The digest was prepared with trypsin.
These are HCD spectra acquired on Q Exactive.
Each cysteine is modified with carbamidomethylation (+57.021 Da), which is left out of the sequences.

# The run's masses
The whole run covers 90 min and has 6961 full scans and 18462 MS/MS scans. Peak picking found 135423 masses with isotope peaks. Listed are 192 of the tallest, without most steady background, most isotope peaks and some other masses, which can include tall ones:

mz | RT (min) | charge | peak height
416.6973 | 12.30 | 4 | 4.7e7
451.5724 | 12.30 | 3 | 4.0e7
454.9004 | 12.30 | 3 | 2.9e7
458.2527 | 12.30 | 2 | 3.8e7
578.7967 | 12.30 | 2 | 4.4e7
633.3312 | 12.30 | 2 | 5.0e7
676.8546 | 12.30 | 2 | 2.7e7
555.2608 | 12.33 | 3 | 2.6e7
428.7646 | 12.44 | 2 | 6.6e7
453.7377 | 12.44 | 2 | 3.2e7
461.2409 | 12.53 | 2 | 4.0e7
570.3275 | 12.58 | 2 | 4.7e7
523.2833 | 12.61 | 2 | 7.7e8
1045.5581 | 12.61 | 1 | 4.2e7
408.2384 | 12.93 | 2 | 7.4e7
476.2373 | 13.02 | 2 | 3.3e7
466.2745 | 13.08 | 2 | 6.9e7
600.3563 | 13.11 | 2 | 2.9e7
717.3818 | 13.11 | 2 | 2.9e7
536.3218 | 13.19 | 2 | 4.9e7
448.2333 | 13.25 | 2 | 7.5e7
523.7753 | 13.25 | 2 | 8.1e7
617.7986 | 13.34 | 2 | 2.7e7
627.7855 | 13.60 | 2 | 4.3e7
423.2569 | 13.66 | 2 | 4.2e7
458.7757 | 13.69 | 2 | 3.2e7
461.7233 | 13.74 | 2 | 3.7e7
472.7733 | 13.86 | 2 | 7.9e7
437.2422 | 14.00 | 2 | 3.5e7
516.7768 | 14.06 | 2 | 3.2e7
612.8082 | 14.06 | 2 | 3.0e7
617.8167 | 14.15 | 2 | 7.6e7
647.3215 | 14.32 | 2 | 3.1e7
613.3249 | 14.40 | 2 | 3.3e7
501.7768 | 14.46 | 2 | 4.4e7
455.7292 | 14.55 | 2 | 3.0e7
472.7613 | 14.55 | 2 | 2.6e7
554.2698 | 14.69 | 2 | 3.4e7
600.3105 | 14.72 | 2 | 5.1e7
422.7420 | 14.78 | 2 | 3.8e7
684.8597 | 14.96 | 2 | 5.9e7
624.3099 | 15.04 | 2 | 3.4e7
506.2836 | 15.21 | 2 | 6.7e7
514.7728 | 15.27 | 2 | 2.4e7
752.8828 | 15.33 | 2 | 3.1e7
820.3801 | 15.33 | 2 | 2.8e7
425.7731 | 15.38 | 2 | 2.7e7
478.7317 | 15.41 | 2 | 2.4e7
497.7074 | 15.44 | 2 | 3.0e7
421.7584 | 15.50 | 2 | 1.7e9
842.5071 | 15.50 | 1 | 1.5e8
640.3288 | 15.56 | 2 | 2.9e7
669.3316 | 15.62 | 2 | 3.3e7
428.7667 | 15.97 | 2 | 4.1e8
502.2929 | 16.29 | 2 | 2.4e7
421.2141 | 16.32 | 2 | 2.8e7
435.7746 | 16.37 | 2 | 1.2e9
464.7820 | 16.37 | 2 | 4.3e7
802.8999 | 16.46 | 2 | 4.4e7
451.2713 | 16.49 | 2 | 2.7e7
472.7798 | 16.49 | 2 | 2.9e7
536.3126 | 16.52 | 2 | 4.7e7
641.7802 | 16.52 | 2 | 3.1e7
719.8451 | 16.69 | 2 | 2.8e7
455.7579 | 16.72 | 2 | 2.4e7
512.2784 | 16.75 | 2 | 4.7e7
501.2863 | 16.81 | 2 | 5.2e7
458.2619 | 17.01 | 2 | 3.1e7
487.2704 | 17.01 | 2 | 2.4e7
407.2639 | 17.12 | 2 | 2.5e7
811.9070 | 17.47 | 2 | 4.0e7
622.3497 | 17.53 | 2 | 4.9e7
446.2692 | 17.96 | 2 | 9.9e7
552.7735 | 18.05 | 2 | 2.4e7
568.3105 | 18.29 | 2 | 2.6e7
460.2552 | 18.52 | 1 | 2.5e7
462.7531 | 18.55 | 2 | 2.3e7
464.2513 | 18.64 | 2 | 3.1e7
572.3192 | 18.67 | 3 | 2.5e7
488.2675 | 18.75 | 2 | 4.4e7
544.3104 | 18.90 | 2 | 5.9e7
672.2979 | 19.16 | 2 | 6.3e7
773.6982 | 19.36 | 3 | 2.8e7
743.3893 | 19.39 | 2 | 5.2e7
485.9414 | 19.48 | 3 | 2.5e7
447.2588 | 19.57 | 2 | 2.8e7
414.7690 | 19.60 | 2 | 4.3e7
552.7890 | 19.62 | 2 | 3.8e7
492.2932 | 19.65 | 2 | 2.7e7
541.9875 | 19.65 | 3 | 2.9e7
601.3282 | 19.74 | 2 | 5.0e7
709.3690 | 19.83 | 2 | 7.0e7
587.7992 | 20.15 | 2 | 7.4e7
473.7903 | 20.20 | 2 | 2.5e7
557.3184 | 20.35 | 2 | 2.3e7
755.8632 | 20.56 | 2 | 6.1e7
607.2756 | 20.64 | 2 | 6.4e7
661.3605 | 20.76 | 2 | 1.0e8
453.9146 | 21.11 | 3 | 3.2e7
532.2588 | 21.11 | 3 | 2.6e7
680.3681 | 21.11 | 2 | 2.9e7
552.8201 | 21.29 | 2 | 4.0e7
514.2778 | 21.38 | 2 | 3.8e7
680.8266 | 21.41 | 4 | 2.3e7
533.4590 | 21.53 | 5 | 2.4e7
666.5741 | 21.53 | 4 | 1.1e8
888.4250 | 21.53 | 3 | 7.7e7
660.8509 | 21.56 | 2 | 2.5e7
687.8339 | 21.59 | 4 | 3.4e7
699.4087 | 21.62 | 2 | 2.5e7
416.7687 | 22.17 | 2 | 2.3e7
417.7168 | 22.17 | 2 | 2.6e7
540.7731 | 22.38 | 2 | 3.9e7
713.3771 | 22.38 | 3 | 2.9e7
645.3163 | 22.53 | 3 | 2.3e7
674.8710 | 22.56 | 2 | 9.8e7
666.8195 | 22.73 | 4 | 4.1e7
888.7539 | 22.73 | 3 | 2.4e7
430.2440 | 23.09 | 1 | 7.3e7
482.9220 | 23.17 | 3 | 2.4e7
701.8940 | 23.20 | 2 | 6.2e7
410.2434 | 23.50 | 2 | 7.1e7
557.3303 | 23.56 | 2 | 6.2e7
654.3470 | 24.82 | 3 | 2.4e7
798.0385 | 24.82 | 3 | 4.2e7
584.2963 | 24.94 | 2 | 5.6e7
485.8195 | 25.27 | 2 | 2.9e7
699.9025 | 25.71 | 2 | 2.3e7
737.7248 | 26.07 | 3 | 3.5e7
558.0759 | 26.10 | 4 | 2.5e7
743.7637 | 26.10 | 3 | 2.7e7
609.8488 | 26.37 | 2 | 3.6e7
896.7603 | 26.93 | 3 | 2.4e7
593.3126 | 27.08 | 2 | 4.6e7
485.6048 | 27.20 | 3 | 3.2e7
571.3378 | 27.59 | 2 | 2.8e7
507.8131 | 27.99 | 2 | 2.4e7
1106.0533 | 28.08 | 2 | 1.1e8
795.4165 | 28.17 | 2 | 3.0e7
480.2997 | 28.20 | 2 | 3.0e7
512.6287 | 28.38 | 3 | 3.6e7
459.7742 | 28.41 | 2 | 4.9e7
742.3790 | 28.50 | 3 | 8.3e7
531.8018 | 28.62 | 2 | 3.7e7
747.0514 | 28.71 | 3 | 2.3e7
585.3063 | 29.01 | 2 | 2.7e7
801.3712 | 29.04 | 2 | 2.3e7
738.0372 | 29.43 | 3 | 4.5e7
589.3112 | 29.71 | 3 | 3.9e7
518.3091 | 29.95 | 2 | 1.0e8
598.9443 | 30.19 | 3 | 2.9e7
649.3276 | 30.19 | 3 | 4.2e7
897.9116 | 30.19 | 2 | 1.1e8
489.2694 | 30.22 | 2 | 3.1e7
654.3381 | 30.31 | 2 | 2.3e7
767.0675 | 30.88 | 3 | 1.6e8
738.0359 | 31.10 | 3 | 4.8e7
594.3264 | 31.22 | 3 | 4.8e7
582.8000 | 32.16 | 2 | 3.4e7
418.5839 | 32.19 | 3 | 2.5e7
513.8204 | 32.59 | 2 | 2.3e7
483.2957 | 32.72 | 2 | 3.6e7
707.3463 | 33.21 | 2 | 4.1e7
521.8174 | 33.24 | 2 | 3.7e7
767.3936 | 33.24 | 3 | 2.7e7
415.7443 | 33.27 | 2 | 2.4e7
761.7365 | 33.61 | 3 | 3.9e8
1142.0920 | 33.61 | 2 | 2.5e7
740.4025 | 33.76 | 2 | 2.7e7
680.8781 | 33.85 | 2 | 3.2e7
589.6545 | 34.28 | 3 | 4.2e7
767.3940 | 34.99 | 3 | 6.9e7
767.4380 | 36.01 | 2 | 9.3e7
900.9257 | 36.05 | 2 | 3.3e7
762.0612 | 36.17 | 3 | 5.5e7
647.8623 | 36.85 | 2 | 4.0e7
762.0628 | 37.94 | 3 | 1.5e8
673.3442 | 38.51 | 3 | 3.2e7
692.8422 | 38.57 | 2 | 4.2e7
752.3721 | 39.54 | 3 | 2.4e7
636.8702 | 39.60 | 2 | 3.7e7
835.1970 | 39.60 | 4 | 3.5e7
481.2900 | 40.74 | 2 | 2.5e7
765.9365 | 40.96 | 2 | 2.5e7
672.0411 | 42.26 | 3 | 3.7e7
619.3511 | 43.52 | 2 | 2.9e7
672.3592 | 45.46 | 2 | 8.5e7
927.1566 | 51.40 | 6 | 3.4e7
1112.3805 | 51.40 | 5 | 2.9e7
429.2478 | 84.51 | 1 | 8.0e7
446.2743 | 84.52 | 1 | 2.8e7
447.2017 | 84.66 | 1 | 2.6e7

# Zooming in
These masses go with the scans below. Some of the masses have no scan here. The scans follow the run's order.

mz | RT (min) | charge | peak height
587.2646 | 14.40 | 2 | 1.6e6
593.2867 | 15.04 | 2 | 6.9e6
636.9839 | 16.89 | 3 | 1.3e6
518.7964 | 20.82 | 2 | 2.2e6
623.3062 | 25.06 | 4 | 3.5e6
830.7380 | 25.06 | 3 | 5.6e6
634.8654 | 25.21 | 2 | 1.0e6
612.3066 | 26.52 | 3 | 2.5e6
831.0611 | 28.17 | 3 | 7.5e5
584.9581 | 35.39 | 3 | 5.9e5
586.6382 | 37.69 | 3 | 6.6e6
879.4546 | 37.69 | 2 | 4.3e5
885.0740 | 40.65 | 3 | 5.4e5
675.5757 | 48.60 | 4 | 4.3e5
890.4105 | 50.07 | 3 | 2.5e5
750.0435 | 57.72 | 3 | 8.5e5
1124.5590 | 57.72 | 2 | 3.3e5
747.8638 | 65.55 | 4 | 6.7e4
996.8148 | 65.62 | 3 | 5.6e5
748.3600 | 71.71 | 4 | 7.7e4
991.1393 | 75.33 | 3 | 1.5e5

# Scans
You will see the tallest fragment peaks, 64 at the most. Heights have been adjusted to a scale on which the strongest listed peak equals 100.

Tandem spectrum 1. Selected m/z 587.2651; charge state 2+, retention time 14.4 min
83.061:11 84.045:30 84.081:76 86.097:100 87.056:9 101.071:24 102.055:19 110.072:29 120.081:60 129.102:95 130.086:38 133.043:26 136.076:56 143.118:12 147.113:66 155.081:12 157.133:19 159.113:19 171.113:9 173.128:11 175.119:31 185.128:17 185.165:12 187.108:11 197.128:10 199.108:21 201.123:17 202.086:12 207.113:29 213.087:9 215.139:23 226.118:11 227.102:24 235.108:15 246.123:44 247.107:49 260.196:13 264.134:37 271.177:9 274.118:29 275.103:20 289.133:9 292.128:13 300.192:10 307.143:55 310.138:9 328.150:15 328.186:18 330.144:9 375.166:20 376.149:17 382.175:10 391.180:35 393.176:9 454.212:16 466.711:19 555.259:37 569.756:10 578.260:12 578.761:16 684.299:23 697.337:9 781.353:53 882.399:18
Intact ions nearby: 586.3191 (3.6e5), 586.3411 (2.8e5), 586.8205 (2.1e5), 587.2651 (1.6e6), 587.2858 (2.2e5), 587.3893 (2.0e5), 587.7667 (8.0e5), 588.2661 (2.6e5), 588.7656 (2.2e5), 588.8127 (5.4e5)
Candidate: QYTPETFCK (99%)
Peak labels:
imm E-H2O 84.05
imm K-NH3 84.08
a1 101.07
imm E 102.06
imm F 120.08
y1-H2O 129.10
y1-NH3 130.09
imm C(cam) 133.04
imm Y 136.08
y1 147.11
internal-TP-CO 171.11
internal-TP 199.11
internal-PE 227.10
a2 264.13
b2-H2O 274.12
b2-NH3 275.10
y2-H2O 289.13
b2 292.13
y2 307.14
internal-TPE-H2O 310.14
internal-TPE 328.15
b3-H2O 375.17
b3-NH3 376.15
y6-H2O²⁺ 382.18
y6²⁺ 391.18
b3 393.18
y3 454.21
y4 555.26
p-H2O²⁺ 578.26
p-H2O²⁺ M+1 578.76
y5 684.30
y6 781.35
y7 882.40

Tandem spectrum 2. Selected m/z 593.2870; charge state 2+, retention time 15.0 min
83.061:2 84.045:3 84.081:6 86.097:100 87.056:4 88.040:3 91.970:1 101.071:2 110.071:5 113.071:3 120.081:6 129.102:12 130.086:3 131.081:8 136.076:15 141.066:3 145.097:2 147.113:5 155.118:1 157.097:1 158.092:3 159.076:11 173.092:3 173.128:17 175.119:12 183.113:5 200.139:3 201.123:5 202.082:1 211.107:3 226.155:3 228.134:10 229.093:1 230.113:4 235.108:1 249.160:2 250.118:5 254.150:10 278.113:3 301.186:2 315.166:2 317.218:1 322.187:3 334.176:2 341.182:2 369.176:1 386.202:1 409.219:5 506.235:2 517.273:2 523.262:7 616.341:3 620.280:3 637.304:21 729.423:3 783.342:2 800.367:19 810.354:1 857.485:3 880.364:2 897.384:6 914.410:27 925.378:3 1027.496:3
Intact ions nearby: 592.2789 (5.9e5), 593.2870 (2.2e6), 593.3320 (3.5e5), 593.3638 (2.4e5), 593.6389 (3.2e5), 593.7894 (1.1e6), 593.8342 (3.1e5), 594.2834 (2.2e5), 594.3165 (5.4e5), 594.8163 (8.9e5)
Candidate: ASINYNNSFR (99%)
Peak labels:
imm L/I 86.10
imm N 87.06
imm F 120.08
a2 131.08
imm Y 136.08
b2-H2O 141.07
y1-NH3 158.09
b2 159.08
internal-SI-CO 173.13
y1 175.12
internal-SI-H2O 183.11
internal-IN-CO 200.14
internal-SI 201.12
internal-NS 202.08
internal-IN 228.13
internal-NN 229.09
internal-SF 235.11
internal-NY-CO 250.12
b3-H2O 254.15
internal-NY 278.11
internal-SIN 315.17
y2 322.19
b4-NH3 369.18
b4 386.20
y3 409.22
y4-NH3 506.24
y4 523.26
y5-NH3 620.28
y5 637.30
y6-NH3 783.34
y6 800.37
y7-NH3 897.38
y7 914.41
y8 1027.50

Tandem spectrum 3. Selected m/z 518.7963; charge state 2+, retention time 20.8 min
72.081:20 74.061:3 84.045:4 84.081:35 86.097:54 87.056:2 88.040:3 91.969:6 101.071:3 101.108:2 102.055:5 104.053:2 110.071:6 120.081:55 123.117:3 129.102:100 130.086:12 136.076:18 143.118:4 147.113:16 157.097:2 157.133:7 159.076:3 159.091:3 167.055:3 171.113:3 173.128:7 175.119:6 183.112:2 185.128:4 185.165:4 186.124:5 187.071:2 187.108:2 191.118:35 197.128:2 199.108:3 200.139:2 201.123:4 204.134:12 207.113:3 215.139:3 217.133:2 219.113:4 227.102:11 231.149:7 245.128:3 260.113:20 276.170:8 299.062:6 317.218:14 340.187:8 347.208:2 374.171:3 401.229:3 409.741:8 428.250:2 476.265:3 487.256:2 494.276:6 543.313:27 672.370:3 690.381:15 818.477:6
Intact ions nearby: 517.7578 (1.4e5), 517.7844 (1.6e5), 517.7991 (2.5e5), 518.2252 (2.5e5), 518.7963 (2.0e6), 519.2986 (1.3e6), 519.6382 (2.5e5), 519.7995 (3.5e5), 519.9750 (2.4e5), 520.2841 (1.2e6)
Candidate: AFKFPELGK (99%)
Peak labels:
imm E-H2O 84.05
imm K-NH3 84.08
imm L/I 86.10
imm K 101.11
imm E 102.06
imm F 120.08
y1-H2O 129.10
y1-NH3 130.09
internal-LG-CO 143.12
y1 147.11
internal-LG 171.11
y2-H2O 186.12
y2-NH3 187.11
a2 191.12
internal-PE-CO 199.11
y2 204.13
internal-FP-CO 217.13
b2 219.11
internal-PE 227.10
internal-FP 245.13
internal-FK 276.17
y3 317.22
internal-PEL 340.19
b3 347.21
internal-FPE 374.17
y7-NH3²⁺ 401.23
y7²⁺ 409.74
y4-H2O 428.25
b4-H2O 476.27
internal-FPEL 487.26
b4 494.28
y5 543.31
y6-H2O 672.37
y6 690.38
y7 818.48

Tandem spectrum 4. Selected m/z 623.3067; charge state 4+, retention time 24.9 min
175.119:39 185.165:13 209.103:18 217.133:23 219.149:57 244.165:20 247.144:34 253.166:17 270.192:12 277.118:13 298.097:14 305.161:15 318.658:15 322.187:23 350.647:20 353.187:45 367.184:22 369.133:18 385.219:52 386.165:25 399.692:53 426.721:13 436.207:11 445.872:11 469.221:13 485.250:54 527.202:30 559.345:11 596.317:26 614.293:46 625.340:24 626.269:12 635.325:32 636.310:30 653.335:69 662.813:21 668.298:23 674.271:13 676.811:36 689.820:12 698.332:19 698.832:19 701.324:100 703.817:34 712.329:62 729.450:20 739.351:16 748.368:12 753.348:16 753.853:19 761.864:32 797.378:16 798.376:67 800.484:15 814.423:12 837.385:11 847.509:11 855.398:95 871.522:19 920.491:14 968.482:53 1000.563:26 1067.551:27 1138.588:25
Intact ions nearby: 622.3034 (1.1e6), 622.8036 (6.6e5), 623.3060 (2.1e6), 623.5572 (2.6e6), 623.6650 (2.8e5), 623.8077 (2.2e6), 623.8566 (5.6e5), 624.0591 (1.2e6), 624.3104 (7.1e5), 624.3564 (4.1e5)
Candidate: LRDPNGPFSACHAVLGPSEYFR (99%)
Peak labels:
y1 175.12
internal-HA 209.10
b2-NH3 253.17
b2 270.19
internal-CH 298.10
y2-NH3 305.16
b6-NH3²⁺ 318.66
y2 322.19
b7-NH3²⁺ 367.18
internal-ACH 369.13
b3 385.22
y6²⁺ 399.69
y3 485.25
b5 596.32
y4 614.29
a6 625.34
b6-H2O 635.33
b6-NH3 636.31
b6 653.34
b12-NH3²⁺ 668.30
b12²⁺ 676.81
y5 701.32
b13-NH3²⁺ 703.82
b13²⁺ 712.33
b14-NH3²⁺ 753.35
b14-NH3²⁺ M+1 753.85
b14²⁺ 761.86
y14²⁺ 797.38
y6 798.38
y7-H2O 837.39
y7 855.40
y8 968.48
y9 1067.55
y10 1138.59

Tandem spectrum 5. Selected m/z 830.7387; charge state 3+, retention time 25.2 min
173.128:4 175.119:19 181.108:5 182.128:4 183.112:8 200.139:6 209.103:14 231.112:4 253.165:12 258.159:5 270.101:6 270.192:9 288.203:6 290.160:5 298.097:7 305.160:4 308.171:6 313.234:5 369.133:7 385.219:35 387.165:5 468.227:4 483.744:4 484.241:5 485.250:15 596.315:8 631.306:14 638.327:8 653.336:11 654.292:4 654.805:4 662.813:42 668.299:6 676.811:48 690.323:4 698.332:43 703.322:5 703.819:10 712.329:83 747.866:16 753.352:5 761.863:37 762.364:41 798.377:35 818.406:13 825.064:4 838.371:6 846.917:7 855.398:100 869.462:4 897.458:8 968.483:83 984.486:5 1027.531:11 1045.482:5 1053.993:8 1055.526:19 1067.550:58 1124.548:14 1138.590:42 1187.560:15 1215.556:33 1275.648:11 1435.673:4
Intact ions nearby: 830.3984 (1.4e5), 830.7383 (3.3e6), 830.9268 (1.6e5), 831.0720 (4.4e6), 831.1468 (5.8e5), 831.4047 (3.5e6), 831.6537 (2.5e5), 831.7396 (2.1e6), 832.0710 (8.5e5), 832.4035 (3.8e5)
The same neutral mass as scan 4, in a different charge state and at about the same time. The peaks in common include scan 4's b14²⁺, y1, y3, y6, y7, y8, y9 and y10.
Candidate: LRDPNGPFSACHAVLGPSEYFR (99%)
Peak labels:
y1 175.12
internal-HA-CO 181.11
internal-HA 209.10
b2-NH3 253.17
internal-CH-CO 270.10
b2 270.19
internal-CH 298.10
y2-NH3 305.16
internal-HAV 308.17
internal-ACH 369.13
b3 385.22
y3-NH3 468.23
b9-H2O²⁺ 483.74
y3 485.25
b5 596.32
y11²⁺ 638.33
b6 653.34
b12-NH3²⁺ 668.30
b12²⁺ 676.81
b13-H2O²⁺ 703.32
b13-NH3²⁺ 703.82
b13²⁺ 712.33
b14-NH3²⁺ 753.35
b14²⁺ 761.86
b14²⁺ M+1 762.36
y6 798.38
b15²⁺ 818.41
p-NH3³⁺ 825.06
y7-NH3 838.37
b16²⁺ 846.92
y7 855.40
a8 869.46
b8 897.46
y8 968.48
b9 984.49
a10 1027.53
b10 1055.53
y9 1067.55
y10 1138.59
a11 1187.56
b11 1215.56
y11 1275.65
y12 1435.67

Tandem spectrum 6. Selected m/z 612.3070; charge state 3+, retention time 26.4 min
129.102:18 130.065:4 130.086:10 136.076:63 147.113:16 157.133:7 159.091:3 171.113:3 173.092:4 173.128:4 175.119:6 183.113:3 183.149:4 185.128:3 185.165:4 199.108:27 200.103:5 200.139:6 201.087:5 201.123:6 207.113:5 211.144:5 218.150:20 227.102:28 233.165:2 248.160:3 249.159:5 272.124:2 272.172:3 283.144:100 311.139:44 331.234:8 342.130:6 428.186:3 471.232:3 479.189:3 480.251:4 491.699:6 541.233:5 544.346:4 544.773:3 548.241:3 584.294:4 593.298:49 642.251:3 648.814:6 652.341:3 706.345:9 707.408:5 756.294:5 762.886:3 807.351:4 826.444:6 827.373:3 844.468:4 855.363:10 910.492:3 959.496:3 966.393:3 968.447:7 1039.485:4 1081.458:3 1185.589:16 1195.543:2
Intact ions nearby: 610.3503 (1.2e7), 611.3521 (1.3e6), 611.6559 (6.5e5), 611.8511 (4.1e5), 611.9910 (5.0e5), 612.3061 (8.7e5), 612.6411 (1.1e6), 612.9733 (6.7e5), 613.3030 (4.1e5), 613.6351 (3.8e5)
Candidate: FYLPEPEDHYNVIAK (99%)
Peak labels:
y1-H2O 129.10
y1-NH3 130.09
imm Y 136.08
y1 147.11
internal-IA-CO 157.13
internal-LP-CO 183.15
internal-IA 185.13
internal-PE-CO 199.11
y2-H2O 200.14
y2-NH3 201.12
internal-LP 211.14
y2 218.15
internal-PE 227.10
a2 283.14
b2 311.14
y3 331.23
internal-PED 342.13
y12³⁺ 471.23
internal-PEDH 479.19
y8²⁺ 480.25
y5 544.35
y9²⁺ 544.77
y10-H2O²⁺ 584.29
y10²⁺ 593.30
internal-PEDHY 642.25
y11-H2O²⁺ 648.81
y12²⁺ 706.35
y6 707.41
internal-PEDHYN 756.29
y13²⁺ 762.89
y7 844.47
y8 959.50
y10 1185.59

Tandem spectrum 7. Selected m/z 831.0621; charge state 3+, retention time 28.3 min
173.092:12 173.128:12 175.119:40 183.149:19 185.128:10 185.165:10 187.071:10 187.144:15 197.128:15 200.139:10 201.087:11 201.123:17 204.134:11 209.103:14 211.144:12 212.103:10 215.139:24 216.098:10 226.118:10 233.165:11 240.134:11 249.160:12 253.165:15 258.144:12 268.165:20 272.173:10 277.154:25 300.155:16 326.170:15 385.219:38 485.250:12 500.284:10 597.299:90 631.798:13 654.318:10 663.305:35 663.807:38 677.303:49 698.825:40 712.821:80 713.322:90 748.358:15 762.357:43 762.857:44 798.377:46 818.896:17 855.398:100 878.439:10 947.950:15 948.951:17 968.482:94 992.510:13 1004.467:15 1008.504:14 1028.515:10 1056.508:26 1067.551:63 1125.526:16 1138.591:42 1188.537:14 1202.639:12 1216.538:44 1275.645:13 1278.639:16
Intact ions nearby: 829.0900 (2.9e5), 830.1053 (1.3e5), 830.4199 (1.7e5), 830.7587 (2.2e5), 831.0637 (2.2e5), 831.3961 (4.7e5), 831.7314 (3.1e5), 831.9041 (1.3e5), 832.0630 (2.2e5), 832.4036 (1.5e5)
Compared with scan 4, the neutral mass is about 0.97 Da heavier. Shared peaks include that scan's b3, y1, y3, y6, y7, y8, y9 and y10. Shifted by that mass, divided by the ion's charge: scan 4's b6 to 654.32, b12²⁺ to 677.30, b13²⁺ to 712.82, b14²⁺ to 762.36.
Candidate: LRDPN[Deamidated]GPFSACHAVLGPSEYFR (98%)
Peak labels:
y1 175.12
internal-HA 209.10
b2-NH3 253.17
internal-LGP 268.17
b3 385.22
y3 485.25
b5 597.30
b6 654.32
b12²⁺ 677.30
b13²⁺ 712.82
b13²⁺ M+1 713.32
b14²⁺ 762.36
b14²⁺ M+1 762.86
y6 798.38
b15²⁺ 818.90
y7 855.40
y17²⁺ 947.95
y8 968.48
a10 1028.52
b10 1056.51
y9 1067.55
y10 1138.59
b11 1216.54
y11 1275.65

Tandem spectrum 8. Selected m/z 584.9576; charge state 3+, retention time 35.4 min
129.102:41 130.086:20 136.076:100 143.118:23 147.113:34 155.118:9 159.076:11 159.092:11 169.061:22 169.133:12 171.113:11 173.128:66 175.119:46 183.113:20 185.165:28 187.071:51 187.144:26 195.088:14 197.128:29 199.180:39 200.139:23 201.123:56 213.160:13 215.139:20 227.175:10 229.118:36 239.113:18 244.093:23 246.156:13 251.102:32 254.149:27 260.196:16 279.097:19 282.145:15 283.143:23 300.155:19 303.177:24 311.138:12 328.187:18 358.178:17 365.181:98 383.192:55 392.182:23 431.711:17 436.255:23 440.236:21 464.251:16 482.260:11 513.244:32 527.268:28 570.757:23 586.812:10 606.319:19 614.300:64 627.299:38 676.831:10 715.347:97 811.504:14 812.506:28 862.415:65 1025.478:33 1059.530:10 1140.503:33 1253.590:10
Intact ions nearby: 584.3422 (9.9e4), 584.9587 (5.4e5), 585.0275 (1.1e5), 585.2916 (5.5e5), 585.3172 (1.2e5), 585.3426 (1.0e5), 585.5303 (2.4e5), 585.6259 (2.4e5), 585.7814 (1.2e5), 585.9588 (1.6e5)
Candidate: EGLTVLDYFTSSHGAR (99%)
Peak labels:
imm Y 136.08
internal-GL-CO 143.12
a2 159.08
b2-H2O 169.06
internal-GL 171.11
internal-TV-CO 173.13
y1 175.12
internal-TV-H2O 183.11
internal-VL-CO 185.17
b2 187.07
internal-LT-CO 187.14
internal-HG 195.09
internal-LT-H2O 197.13
internal-TV 201.12
internal-VL 213.16
internal-LT 215.14
internal-LD 229.12
y2 246.16
internal-DY-CO 251.10
internal-DY 279.10
b3-H2O 282.15
internal-YF-CO 283.14
b3 300.16
y3 303.18
internal-YF 311.14
internal-VLD 328.19
y7²⁺ 358.18
b4-H2O 383.19
internal-LDY 392.18
y8²⁺ 431.71
y4 440.24
b5-H2O 482.26
y9²⁺ 513.24
y5 527.27
y10²⁺ 570.76
y6 614.30
y11²⁺ 627.30
y12²⁺ 676.83
y7 715.35
y8 862.42
y9 1025.48
y10 1140.50
y11 1253.59

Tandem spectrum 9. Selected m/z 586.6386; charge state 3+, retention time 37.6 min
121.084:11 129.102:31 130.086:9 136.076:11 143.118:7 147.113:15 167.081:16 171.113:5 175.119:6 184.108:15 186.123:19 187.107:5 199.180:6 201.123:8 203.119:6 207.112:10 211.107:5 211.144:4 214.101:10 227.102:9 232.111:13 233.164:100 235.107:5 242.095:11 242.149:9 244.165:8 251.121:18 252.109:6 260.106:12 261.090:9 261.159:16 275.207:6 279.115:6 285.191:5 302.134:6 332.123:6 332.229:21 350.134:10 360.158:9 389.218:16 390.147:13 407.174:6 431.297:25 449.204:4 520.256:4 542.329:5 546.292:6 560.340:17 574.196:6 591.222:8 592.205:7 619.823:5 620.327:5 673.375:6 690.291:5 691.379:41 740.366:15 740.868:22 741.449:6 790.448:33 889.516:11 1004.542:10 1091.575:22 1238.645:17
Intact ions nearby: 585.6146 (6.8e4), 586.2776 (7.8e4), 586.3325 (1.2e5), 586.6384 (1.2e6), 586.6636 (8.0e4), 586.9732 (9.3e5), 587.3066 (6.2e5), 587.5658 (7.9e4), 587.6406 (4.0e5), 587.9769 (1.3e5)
Candidate: FIQMFSDVVMEVGKK (99%)
Peak labels:
y1-H2O 129.10
y1-NH3 130.09
y1 147.11
internal-GK 186.12
internal-FS-CO 207.11
internal-QM-CO 232.11
a2 233.16
internal-FS 235.11
internal-IQ 242.15
internal-MF-CO 251.12
internal-QM 260.11
internal-ME 261.09
b2 261.16
y2 275.21
internal-MF 279.12
internal-VGK 285.19
internal-SDV 302.13
internal-FSD-H2O 332.12
y3 332.23
internal-FSD 350.13
internal-VME 360.16
b3 389.22
internal-QMF 407.17
y4 431.30
internal-FSDV 449.20
b4 520.26
y5-H2O 542.33
y10²⁺ 546.29
y5 560.34
y11²⁺ 619.82
y11²⁺ M+1 620.33
y6-H2O 673.38
y6 691.38
y13-H2O²⁺ 740.37
y13-NH3²⁺ 740.87
y7 790.45
y8 889.52
y9 1004.54
y10 1091.58
y11 1238.65

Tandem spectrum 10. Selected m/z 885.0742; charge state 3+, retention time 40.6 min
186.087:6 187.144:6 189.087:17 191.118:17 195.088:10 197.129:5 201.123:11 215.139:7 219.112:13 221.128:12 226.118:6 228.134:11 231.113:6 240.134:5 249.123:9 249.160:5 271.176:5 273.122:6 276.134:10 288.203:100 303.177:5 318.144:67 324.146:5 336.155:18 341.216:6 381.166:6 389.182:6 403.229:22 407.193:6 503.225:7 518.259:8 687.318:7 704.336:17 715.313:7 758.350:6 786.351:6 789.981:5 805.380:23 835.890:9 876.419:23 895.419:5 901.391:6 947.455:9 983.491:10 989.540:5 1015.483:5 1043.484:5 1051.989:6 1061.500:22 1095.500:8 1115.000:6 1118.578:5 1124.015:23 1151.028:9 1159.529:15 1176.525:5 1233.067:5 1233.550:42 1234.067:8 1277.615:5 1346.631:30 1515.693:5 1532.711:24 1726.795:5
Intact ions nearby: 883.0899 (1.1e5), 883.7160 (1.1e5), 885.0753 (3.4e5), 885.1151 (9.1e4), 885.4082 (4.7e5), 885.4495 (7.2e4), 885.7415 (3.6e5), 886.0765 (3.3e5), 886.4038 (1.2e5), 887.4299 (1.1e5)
Candidate: STFAGSGTFAGHWLGDNAATWDDLR (99%)
Peak labels:
internal-NA 186.09
b2 189.09
internal-FA-CO 191.12
internal-GH 195.09
internal-FA 219.11
internal-TF-CO 221.13
internal-TF-H2O 231.11
internal-TF 249.12
y2-NH3 271.18
internal-FAG 276.13
y2 288.20
b3-H2O 318.14
internal-HW 324.15
b3 336.16
internal-GHW 381.17
b4-H2O 389.18
y3 403.23
b4 407.19
y4 518.26
y5 704.34
y13-NH3²⁺ 758.35
y6 805.38
y7 876.42
y8 947.46
y9-H2O 1043.48
y19²⁺ 1051.99
y9 1061.50
y20²⁺ 1095.50
y21-H2O²⁺ 1115.00
y21²⁺ 1124.02
y22-NH3²⁺ 1151.03
y22²⁺ 1159.53
y10 1176.53
y23²⁺ 1233.07
y11 1233.55
y12 1346.63
y13-NH3 1515.69
y13 1532.71
y15 1726.80

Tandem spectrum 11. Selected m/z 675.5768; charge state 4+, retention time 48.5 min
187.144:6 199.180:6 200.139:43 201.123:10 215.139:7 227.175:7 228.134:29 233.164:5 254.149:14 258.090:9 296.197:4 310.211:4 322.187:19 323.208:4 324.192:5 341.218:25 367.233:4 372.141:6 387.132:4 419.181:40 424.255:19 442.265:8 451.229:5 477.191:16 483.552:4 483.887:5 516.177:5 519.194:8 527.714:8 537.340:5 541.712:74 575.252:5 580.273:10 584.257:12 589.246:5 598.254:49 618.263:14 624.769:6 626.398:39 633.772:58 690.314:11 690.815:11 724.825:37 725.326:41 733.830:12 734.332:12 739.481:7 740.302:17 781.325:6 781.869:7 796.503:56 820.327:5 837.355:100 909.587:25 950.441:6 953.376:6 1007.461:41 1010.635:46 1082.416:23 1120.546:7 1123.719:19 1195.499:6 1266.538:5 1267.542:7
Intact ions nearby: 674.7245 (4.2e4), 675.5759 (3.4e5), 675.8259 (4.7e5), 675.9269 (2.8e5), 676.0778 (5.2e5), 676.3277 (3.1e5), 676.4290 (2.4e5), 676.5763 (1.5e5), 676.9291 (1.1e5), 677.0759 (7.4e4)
Candidate: HDHEVYGDEIALSLLGLPCEEFR (99%)
Peak labels:
internal-LL-CO 199.18
internal-LS 201.12
internal-LL 227.18
internal-PC 258.09
y2 322.19
b3-H2O 372.14
internal-PCE 387.13
y6²⁺ 419.18
y3 451.23
b8²⁺ 477.19
internal-PCEE 516.18
b4 519.19
b9²⁺ 541.71
y4 580.27
b10-H2O²⁺ 589.25
b10²⁺ 598.25
b5 618.26
b11-H2O²⁺ 624.77
b11²⁺ 633.77
b12²⁺ 690.31
b12²⁺ M+1 690.82
b13-H2O²⁺ 724.83
b13-H2O²⁺ M+1 725.33
b13²⁺ 733.83
b13²⁺ M+1 734.33
y5 740.30
b6 781.33
y6 837.36
y7 950.44
b8 953.38
y8 1007.46
b9 1082.42
y9 1120.55
b10 1195.50
b11 1266.54
b11 M+1 1267.54

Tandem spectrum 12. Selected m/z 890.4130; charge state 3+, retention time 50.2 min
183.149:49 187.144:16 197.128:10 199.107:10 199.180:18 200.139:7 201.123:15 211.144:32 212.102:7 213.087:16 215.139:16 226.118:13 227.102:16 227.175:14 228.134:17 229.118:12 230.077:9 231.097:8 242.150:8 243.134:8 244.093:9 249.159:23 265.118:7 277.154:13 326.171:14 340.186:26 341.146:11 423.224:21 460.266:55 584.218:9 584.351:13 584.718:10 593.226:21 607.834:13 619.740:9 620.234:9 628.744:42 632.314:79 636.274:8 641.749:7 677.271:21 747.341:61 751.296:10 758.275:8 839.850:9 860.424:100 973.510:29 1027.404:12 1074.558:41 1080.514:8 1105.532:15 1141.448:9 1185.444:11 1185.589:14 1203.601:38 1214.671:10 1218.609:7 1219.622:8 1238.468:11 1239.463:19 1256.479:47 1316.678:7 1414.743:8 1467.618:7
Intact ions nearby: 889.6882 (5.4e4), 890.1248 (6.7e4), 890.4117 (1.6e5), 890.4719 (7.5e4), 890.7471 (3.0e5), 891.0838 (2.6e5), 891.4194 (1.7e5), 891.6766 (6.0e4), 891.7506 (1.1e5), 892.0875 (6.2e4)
Candidate: APESNHDFENDPIETIIDGDWVR (99%)
Peak labels:
internal-PI-CO 183.15
internal-TI-CO 187.14
internal-TI-H2O 197.13
internal-PE-CO 199.11
internal-II-CO 199.18
internal-ID-CO 201.12
internal-PI 211.14
internal-DP 213.09
internal-TI 215.14
internal-PE 227.10
internal-II 227.18
internal-ID 229.12
internal-ND 230.08
internal-ET 231.10
internal-IE 243.13
internal-EN 244.09
internal-DPI 326.17
internal-PIE 340.19
y3 460.27
b11-H2O²⁺ 619.74
b11-NH3²⁺ 620.23
b11²⁺ 628.74
y5 632.31
b6 636.27
b12²⁺ 677.27
y6 747.34
b7 751.30
b15-H2O²⁺ 839.85
y7 860.42
y8 973.51
b9 1027.40
y9 1074.56
b10 1141.45
y10-H2O 1185.59
y10 1203.60
b11-H2O 1238.47
b11-NH3 1239.46
b11 1256.48
y11 1316.68

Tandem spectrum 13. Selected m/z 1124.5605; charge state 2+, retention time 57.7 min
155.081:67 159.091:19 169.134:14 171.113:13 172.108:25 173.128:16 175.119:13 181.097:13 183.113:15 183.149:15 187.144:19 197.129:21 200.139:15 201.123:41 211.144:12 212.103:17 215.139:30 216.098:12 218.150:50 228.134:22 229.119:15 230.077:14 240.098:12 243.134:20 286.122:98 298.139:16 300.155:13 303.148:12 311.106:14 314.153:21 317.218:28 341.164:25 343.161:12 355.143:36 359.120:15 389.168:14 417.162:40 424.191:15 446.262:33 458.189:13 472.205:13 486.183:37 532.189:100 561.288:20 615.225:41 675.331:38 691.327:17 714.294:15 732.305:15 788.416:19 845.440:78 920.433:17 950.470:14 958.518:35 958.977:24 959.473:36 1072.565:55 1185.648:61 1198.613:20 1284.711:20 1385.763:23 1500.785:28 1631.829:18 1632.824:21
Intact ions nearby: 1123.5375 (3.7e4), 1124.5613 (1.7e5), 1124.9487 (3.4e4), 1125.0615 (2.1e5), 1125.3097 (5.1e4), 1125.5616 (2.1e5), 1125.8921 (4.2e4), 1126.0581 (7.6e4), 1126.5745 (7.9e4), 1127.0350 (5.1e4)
Candidate: ISMPGMMDTVLNLGLNDEVAK (99%)
Peak labels:
a2 173.13
b2-H2O 183.11
y2-H2O 200.14
b2 201.12
y2 218.15
internal-MPG 286.12
internal-EVA 300.16
b3-H2O 314.15
y3 317.22
internal-LND 343.16
internal-NDE 359.12
internal-MPGM 417.16
y4 446.26
internal-NDEV 458.19
internal-LNDE 472.21
internal-PGMMD 532.19
y5 561.29
y6 675.33
y7 788.42
y8 845.44
y18-NH3²⁺ 950.47
y9 958.52
y18²⁺ 958.98
y18²⁺ M+1 959.47
y10 1072.57
y11 1185.65
y12 1284.71
y13 1385.76
y14 1500.79
y15 1631.83
y15 M+1 1632.82

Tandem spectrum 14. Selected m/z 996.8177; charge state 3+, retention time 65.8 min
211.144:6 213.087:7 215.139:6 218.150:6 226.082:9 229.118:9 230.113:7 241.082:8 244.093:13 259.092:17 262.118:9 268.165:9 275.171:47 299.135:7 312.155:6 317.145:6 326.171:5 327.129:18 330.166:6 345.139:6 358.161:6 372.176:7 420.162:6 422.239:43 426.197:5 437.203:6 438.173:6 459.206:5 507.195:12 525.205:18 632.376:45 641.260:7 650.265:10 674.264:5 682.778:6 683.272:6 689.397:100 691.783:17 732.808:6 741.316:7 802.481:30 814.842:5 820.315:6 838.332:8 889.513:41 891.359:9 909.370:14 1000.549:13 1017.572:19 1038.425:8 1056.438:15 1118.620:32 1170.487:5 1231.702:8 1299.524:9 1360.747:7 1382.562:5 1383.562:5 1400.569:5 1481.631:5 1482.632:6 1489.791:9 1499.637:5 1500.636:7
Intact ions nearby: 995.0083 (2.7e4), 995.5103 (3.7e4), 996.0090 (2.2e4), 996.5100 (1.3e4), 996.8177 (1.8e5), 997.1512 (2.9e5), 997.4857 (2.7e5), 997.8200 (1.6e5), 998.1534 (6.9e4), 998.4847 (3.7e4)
Candidate: ENGHSPSEAFNETVEELTQSLGPLFGAK (99%)
Peak labels:
internal-PL 211.14
internal-LT 215.14
y2 218.15
b2-H2O 226.08
internal-VE 229.12
internal-TQ 230.11
internal-EE-H2O 241.08
b2 244.09
internal-EE 259.09
internal-FN 262.12
y5²⁺ 268.17
y3 275.17
internal-TQS-H2O 299.14
internal-ETV-H2O 312.16
internal-TQS 317.15
internal-NET-H2O 327.13
internal-ETV 330.17
internal-NET 345.14
internal-VEE 358.16
internal-EEL 372.18
b4-H2O 420.16
y4 422.24
b4 438.17
internal-ETVE 459.21
b5-H2O 507.20
b5 525.21
y6 632.38
b12-H2O²⁺ 641.26
b12²⁺ 650.27
y7 689.40
b13-H2O²⁺ 691.78
b14-H2O²⁺ 741.32
y8 802.48
b15²⁺ 814.84
b8-H2O 820.32
b8 838.33
y9 889.51
b9-H2O 891.36
b9 909.37
y10-NH3 1000.55
y10 1017.57
b10-H2O 1038.43
b10 1056.44
y11 1118.62
b11 1170.49
y12 1231.70
b12 1299.52
y13 1360.75
b13-H2O 1382.56
b13-H2O M+1 1383.56
b13 1400.57
b14-H2O 1481.63
b14-H2O M+1 1482.63
y14 1489.79
b14 1499.64
b14 M+1 1500.64

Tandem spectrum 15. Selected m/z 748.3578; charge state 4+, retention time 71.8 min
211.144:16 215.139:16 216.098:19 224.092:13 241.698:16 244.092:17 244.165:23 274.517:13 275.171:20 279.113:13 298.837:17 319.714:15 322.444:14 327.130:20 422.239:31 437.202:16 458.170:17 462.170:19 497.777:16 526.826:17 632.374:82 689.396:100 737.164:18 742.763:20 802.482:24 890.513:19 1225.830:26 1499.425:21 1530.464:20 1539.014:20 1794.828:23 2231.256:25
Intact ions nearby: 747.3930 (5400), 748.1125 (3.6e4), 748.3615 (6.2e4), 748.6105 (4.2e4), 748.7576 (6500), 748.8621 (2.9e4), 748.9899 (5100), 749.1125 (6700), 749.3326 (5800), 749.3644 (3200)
Candidate: EN[Deamidated]GHSPSEAFNETVEELTQSLGPLFGAK picked at isotope +1 (40%); or ENGHSPSEAFN[Deamidated]ETVEELTQSLGPLFGAK picked at isotope +1 (15%); or anything else (45%)
Peak labels for the first candidate:
y3 275.17
y4 422.24
y6 632.37
y7 689.40
y8 802.48

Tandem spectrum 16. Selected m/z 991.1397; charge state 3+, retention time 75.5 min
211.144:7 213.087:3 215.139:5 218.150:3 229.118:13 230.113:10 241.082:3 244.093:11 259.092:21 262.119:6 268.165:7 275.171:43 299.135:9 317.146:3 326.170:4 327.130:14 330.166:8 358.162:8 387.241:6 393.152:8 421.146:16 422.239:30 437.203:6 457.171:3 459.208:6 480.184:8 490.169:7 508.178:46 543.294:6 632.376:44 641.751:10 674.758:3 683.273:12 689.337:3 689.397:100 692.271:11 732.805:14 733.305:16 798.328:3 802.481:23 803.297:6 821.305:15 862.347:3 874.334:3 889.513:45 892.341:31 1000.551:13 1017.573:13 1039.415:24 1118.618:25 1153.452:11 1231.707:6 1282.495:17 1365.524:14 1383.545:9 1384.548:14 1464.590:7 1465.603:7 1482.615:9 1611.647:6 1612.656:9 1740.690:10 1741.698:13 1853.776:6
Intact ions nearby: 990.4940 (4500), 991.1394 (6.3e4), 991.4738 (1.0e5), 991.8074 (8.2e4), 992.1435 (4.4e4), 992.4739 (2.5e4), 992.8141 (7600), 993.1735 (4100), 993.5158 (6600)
Against scan 14, the neutral mass is about 17.03 Da lighter. Shared peaks include that scan's y5²⁺, y6, y7, y8, y9, y10, y11 and y12. Moved by the same mass: scan 14's b4 to 421.15, b5 to 508.18, b8 to 821.31, b9 to 892.34, b10 to 1039.42.
Candidate: EN[Ammonia-loss]GHSPSEAFNETVEELTQSLGPLFGAK (55%); or anything else (45%)
Peak labels:
internal-PL 211.14
internal-LT 215.14
y2 218.15
internal-VE 229.12
internal-TQ 230.11
internal-EE-H2O 241.08
internal-NE 244.09
internal-EE 259.09
internal-FN 262.12
y5²⁺ 268.17
y3 275.17
internal-TQS-H2O 299.14
internal-TQS 317.15
internal-ETV 330.17
internal-VEE 358.16
a4 393.15
b4 421.15
y4 422.24
internal-ETVE 459.21
a5 480.18
b5-H2O 490.17
b5 508.18
y6 632.38
b12²⁺ 641.75
b13-H2O²⁺ 683.27
y7 689.40
b14-H2O²⁺ 732.81
b14-H2O²⁺ M+1 733.31
y8 802.48
b8-H2O 803.30
b8 821.31
b9-H2O 874.33
y9 889.51
b9 892.34
y10-NH3 1000.55
y10 1017.57
b10 1039.42
y11 1118.62
b11 1153.45
y12 1231.71
b12 1282.50
b13-H2O 1365.52
b13 1383.55
b13 M+1 1384.55
b14-H2O 1464.59
b14-H2O M+1 1465.60
b14 1482.62
b15 1611.65
b15 M+1 1612.66
b16 1740.69
b16 M+1 1741.70
b17 1853.78

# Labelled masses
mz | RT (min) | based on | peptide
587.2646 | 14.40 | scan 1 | QYTPETFCK
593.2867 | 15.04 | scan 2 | ASINYNNSFR
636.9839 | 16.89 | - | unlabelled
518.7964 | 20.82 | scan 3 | AFKFPELGK
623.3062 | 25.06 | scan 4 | LRDPNGPFSACHAVLGPSEYFR
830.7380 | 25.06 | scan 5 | LRDPNGPFSACHAVLGPSEYFR
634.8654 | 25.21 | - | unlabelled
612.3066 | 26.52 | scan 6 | FYLPEPEDHYNVIAK
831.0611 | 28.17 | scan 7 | LRDPN[Deamidated]GPFSACHAVLGPSEYFR
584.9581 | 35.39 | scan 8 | EGLTVLDYFTSSHGAR
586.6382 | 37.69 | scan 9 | FIQMFSDVVMEVGKK
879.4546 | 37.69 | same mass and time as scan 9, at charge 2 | FIQMFSDVVMEVGKK
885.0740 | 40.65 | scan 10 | STFAGSGTFAGHWLGDNAATWDDLR
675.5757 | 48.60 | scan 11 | HDHEVYGDEIALSLLGLPCEEFR
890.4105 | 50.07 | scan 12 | APESNHDFENDPIETIIDGDWVR
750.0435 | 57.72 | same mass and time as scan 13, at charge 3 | ISMPGMMDTVLNLGLNDEVAK
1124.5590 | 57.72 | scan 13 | ISMPGMMDTVLNLGLNDEVAK
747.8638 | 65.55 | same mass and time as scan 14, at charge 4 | ENGHSPSEAFNETVEELTQSLGPLFGAK
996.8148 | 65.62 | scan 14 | ENGHSPSEAFNETVEELTQSLGPLFGAK
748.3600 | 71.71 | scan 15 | EN[Deamidated]GHSPSEAFNETVEELTQSLGPLFGAK picked at isotope +1 (only a guess)
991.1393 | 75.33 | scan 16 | EN[Ammonia-loss]GHSPSEAFNETVEELTQSLGPLFGAK (uncertain)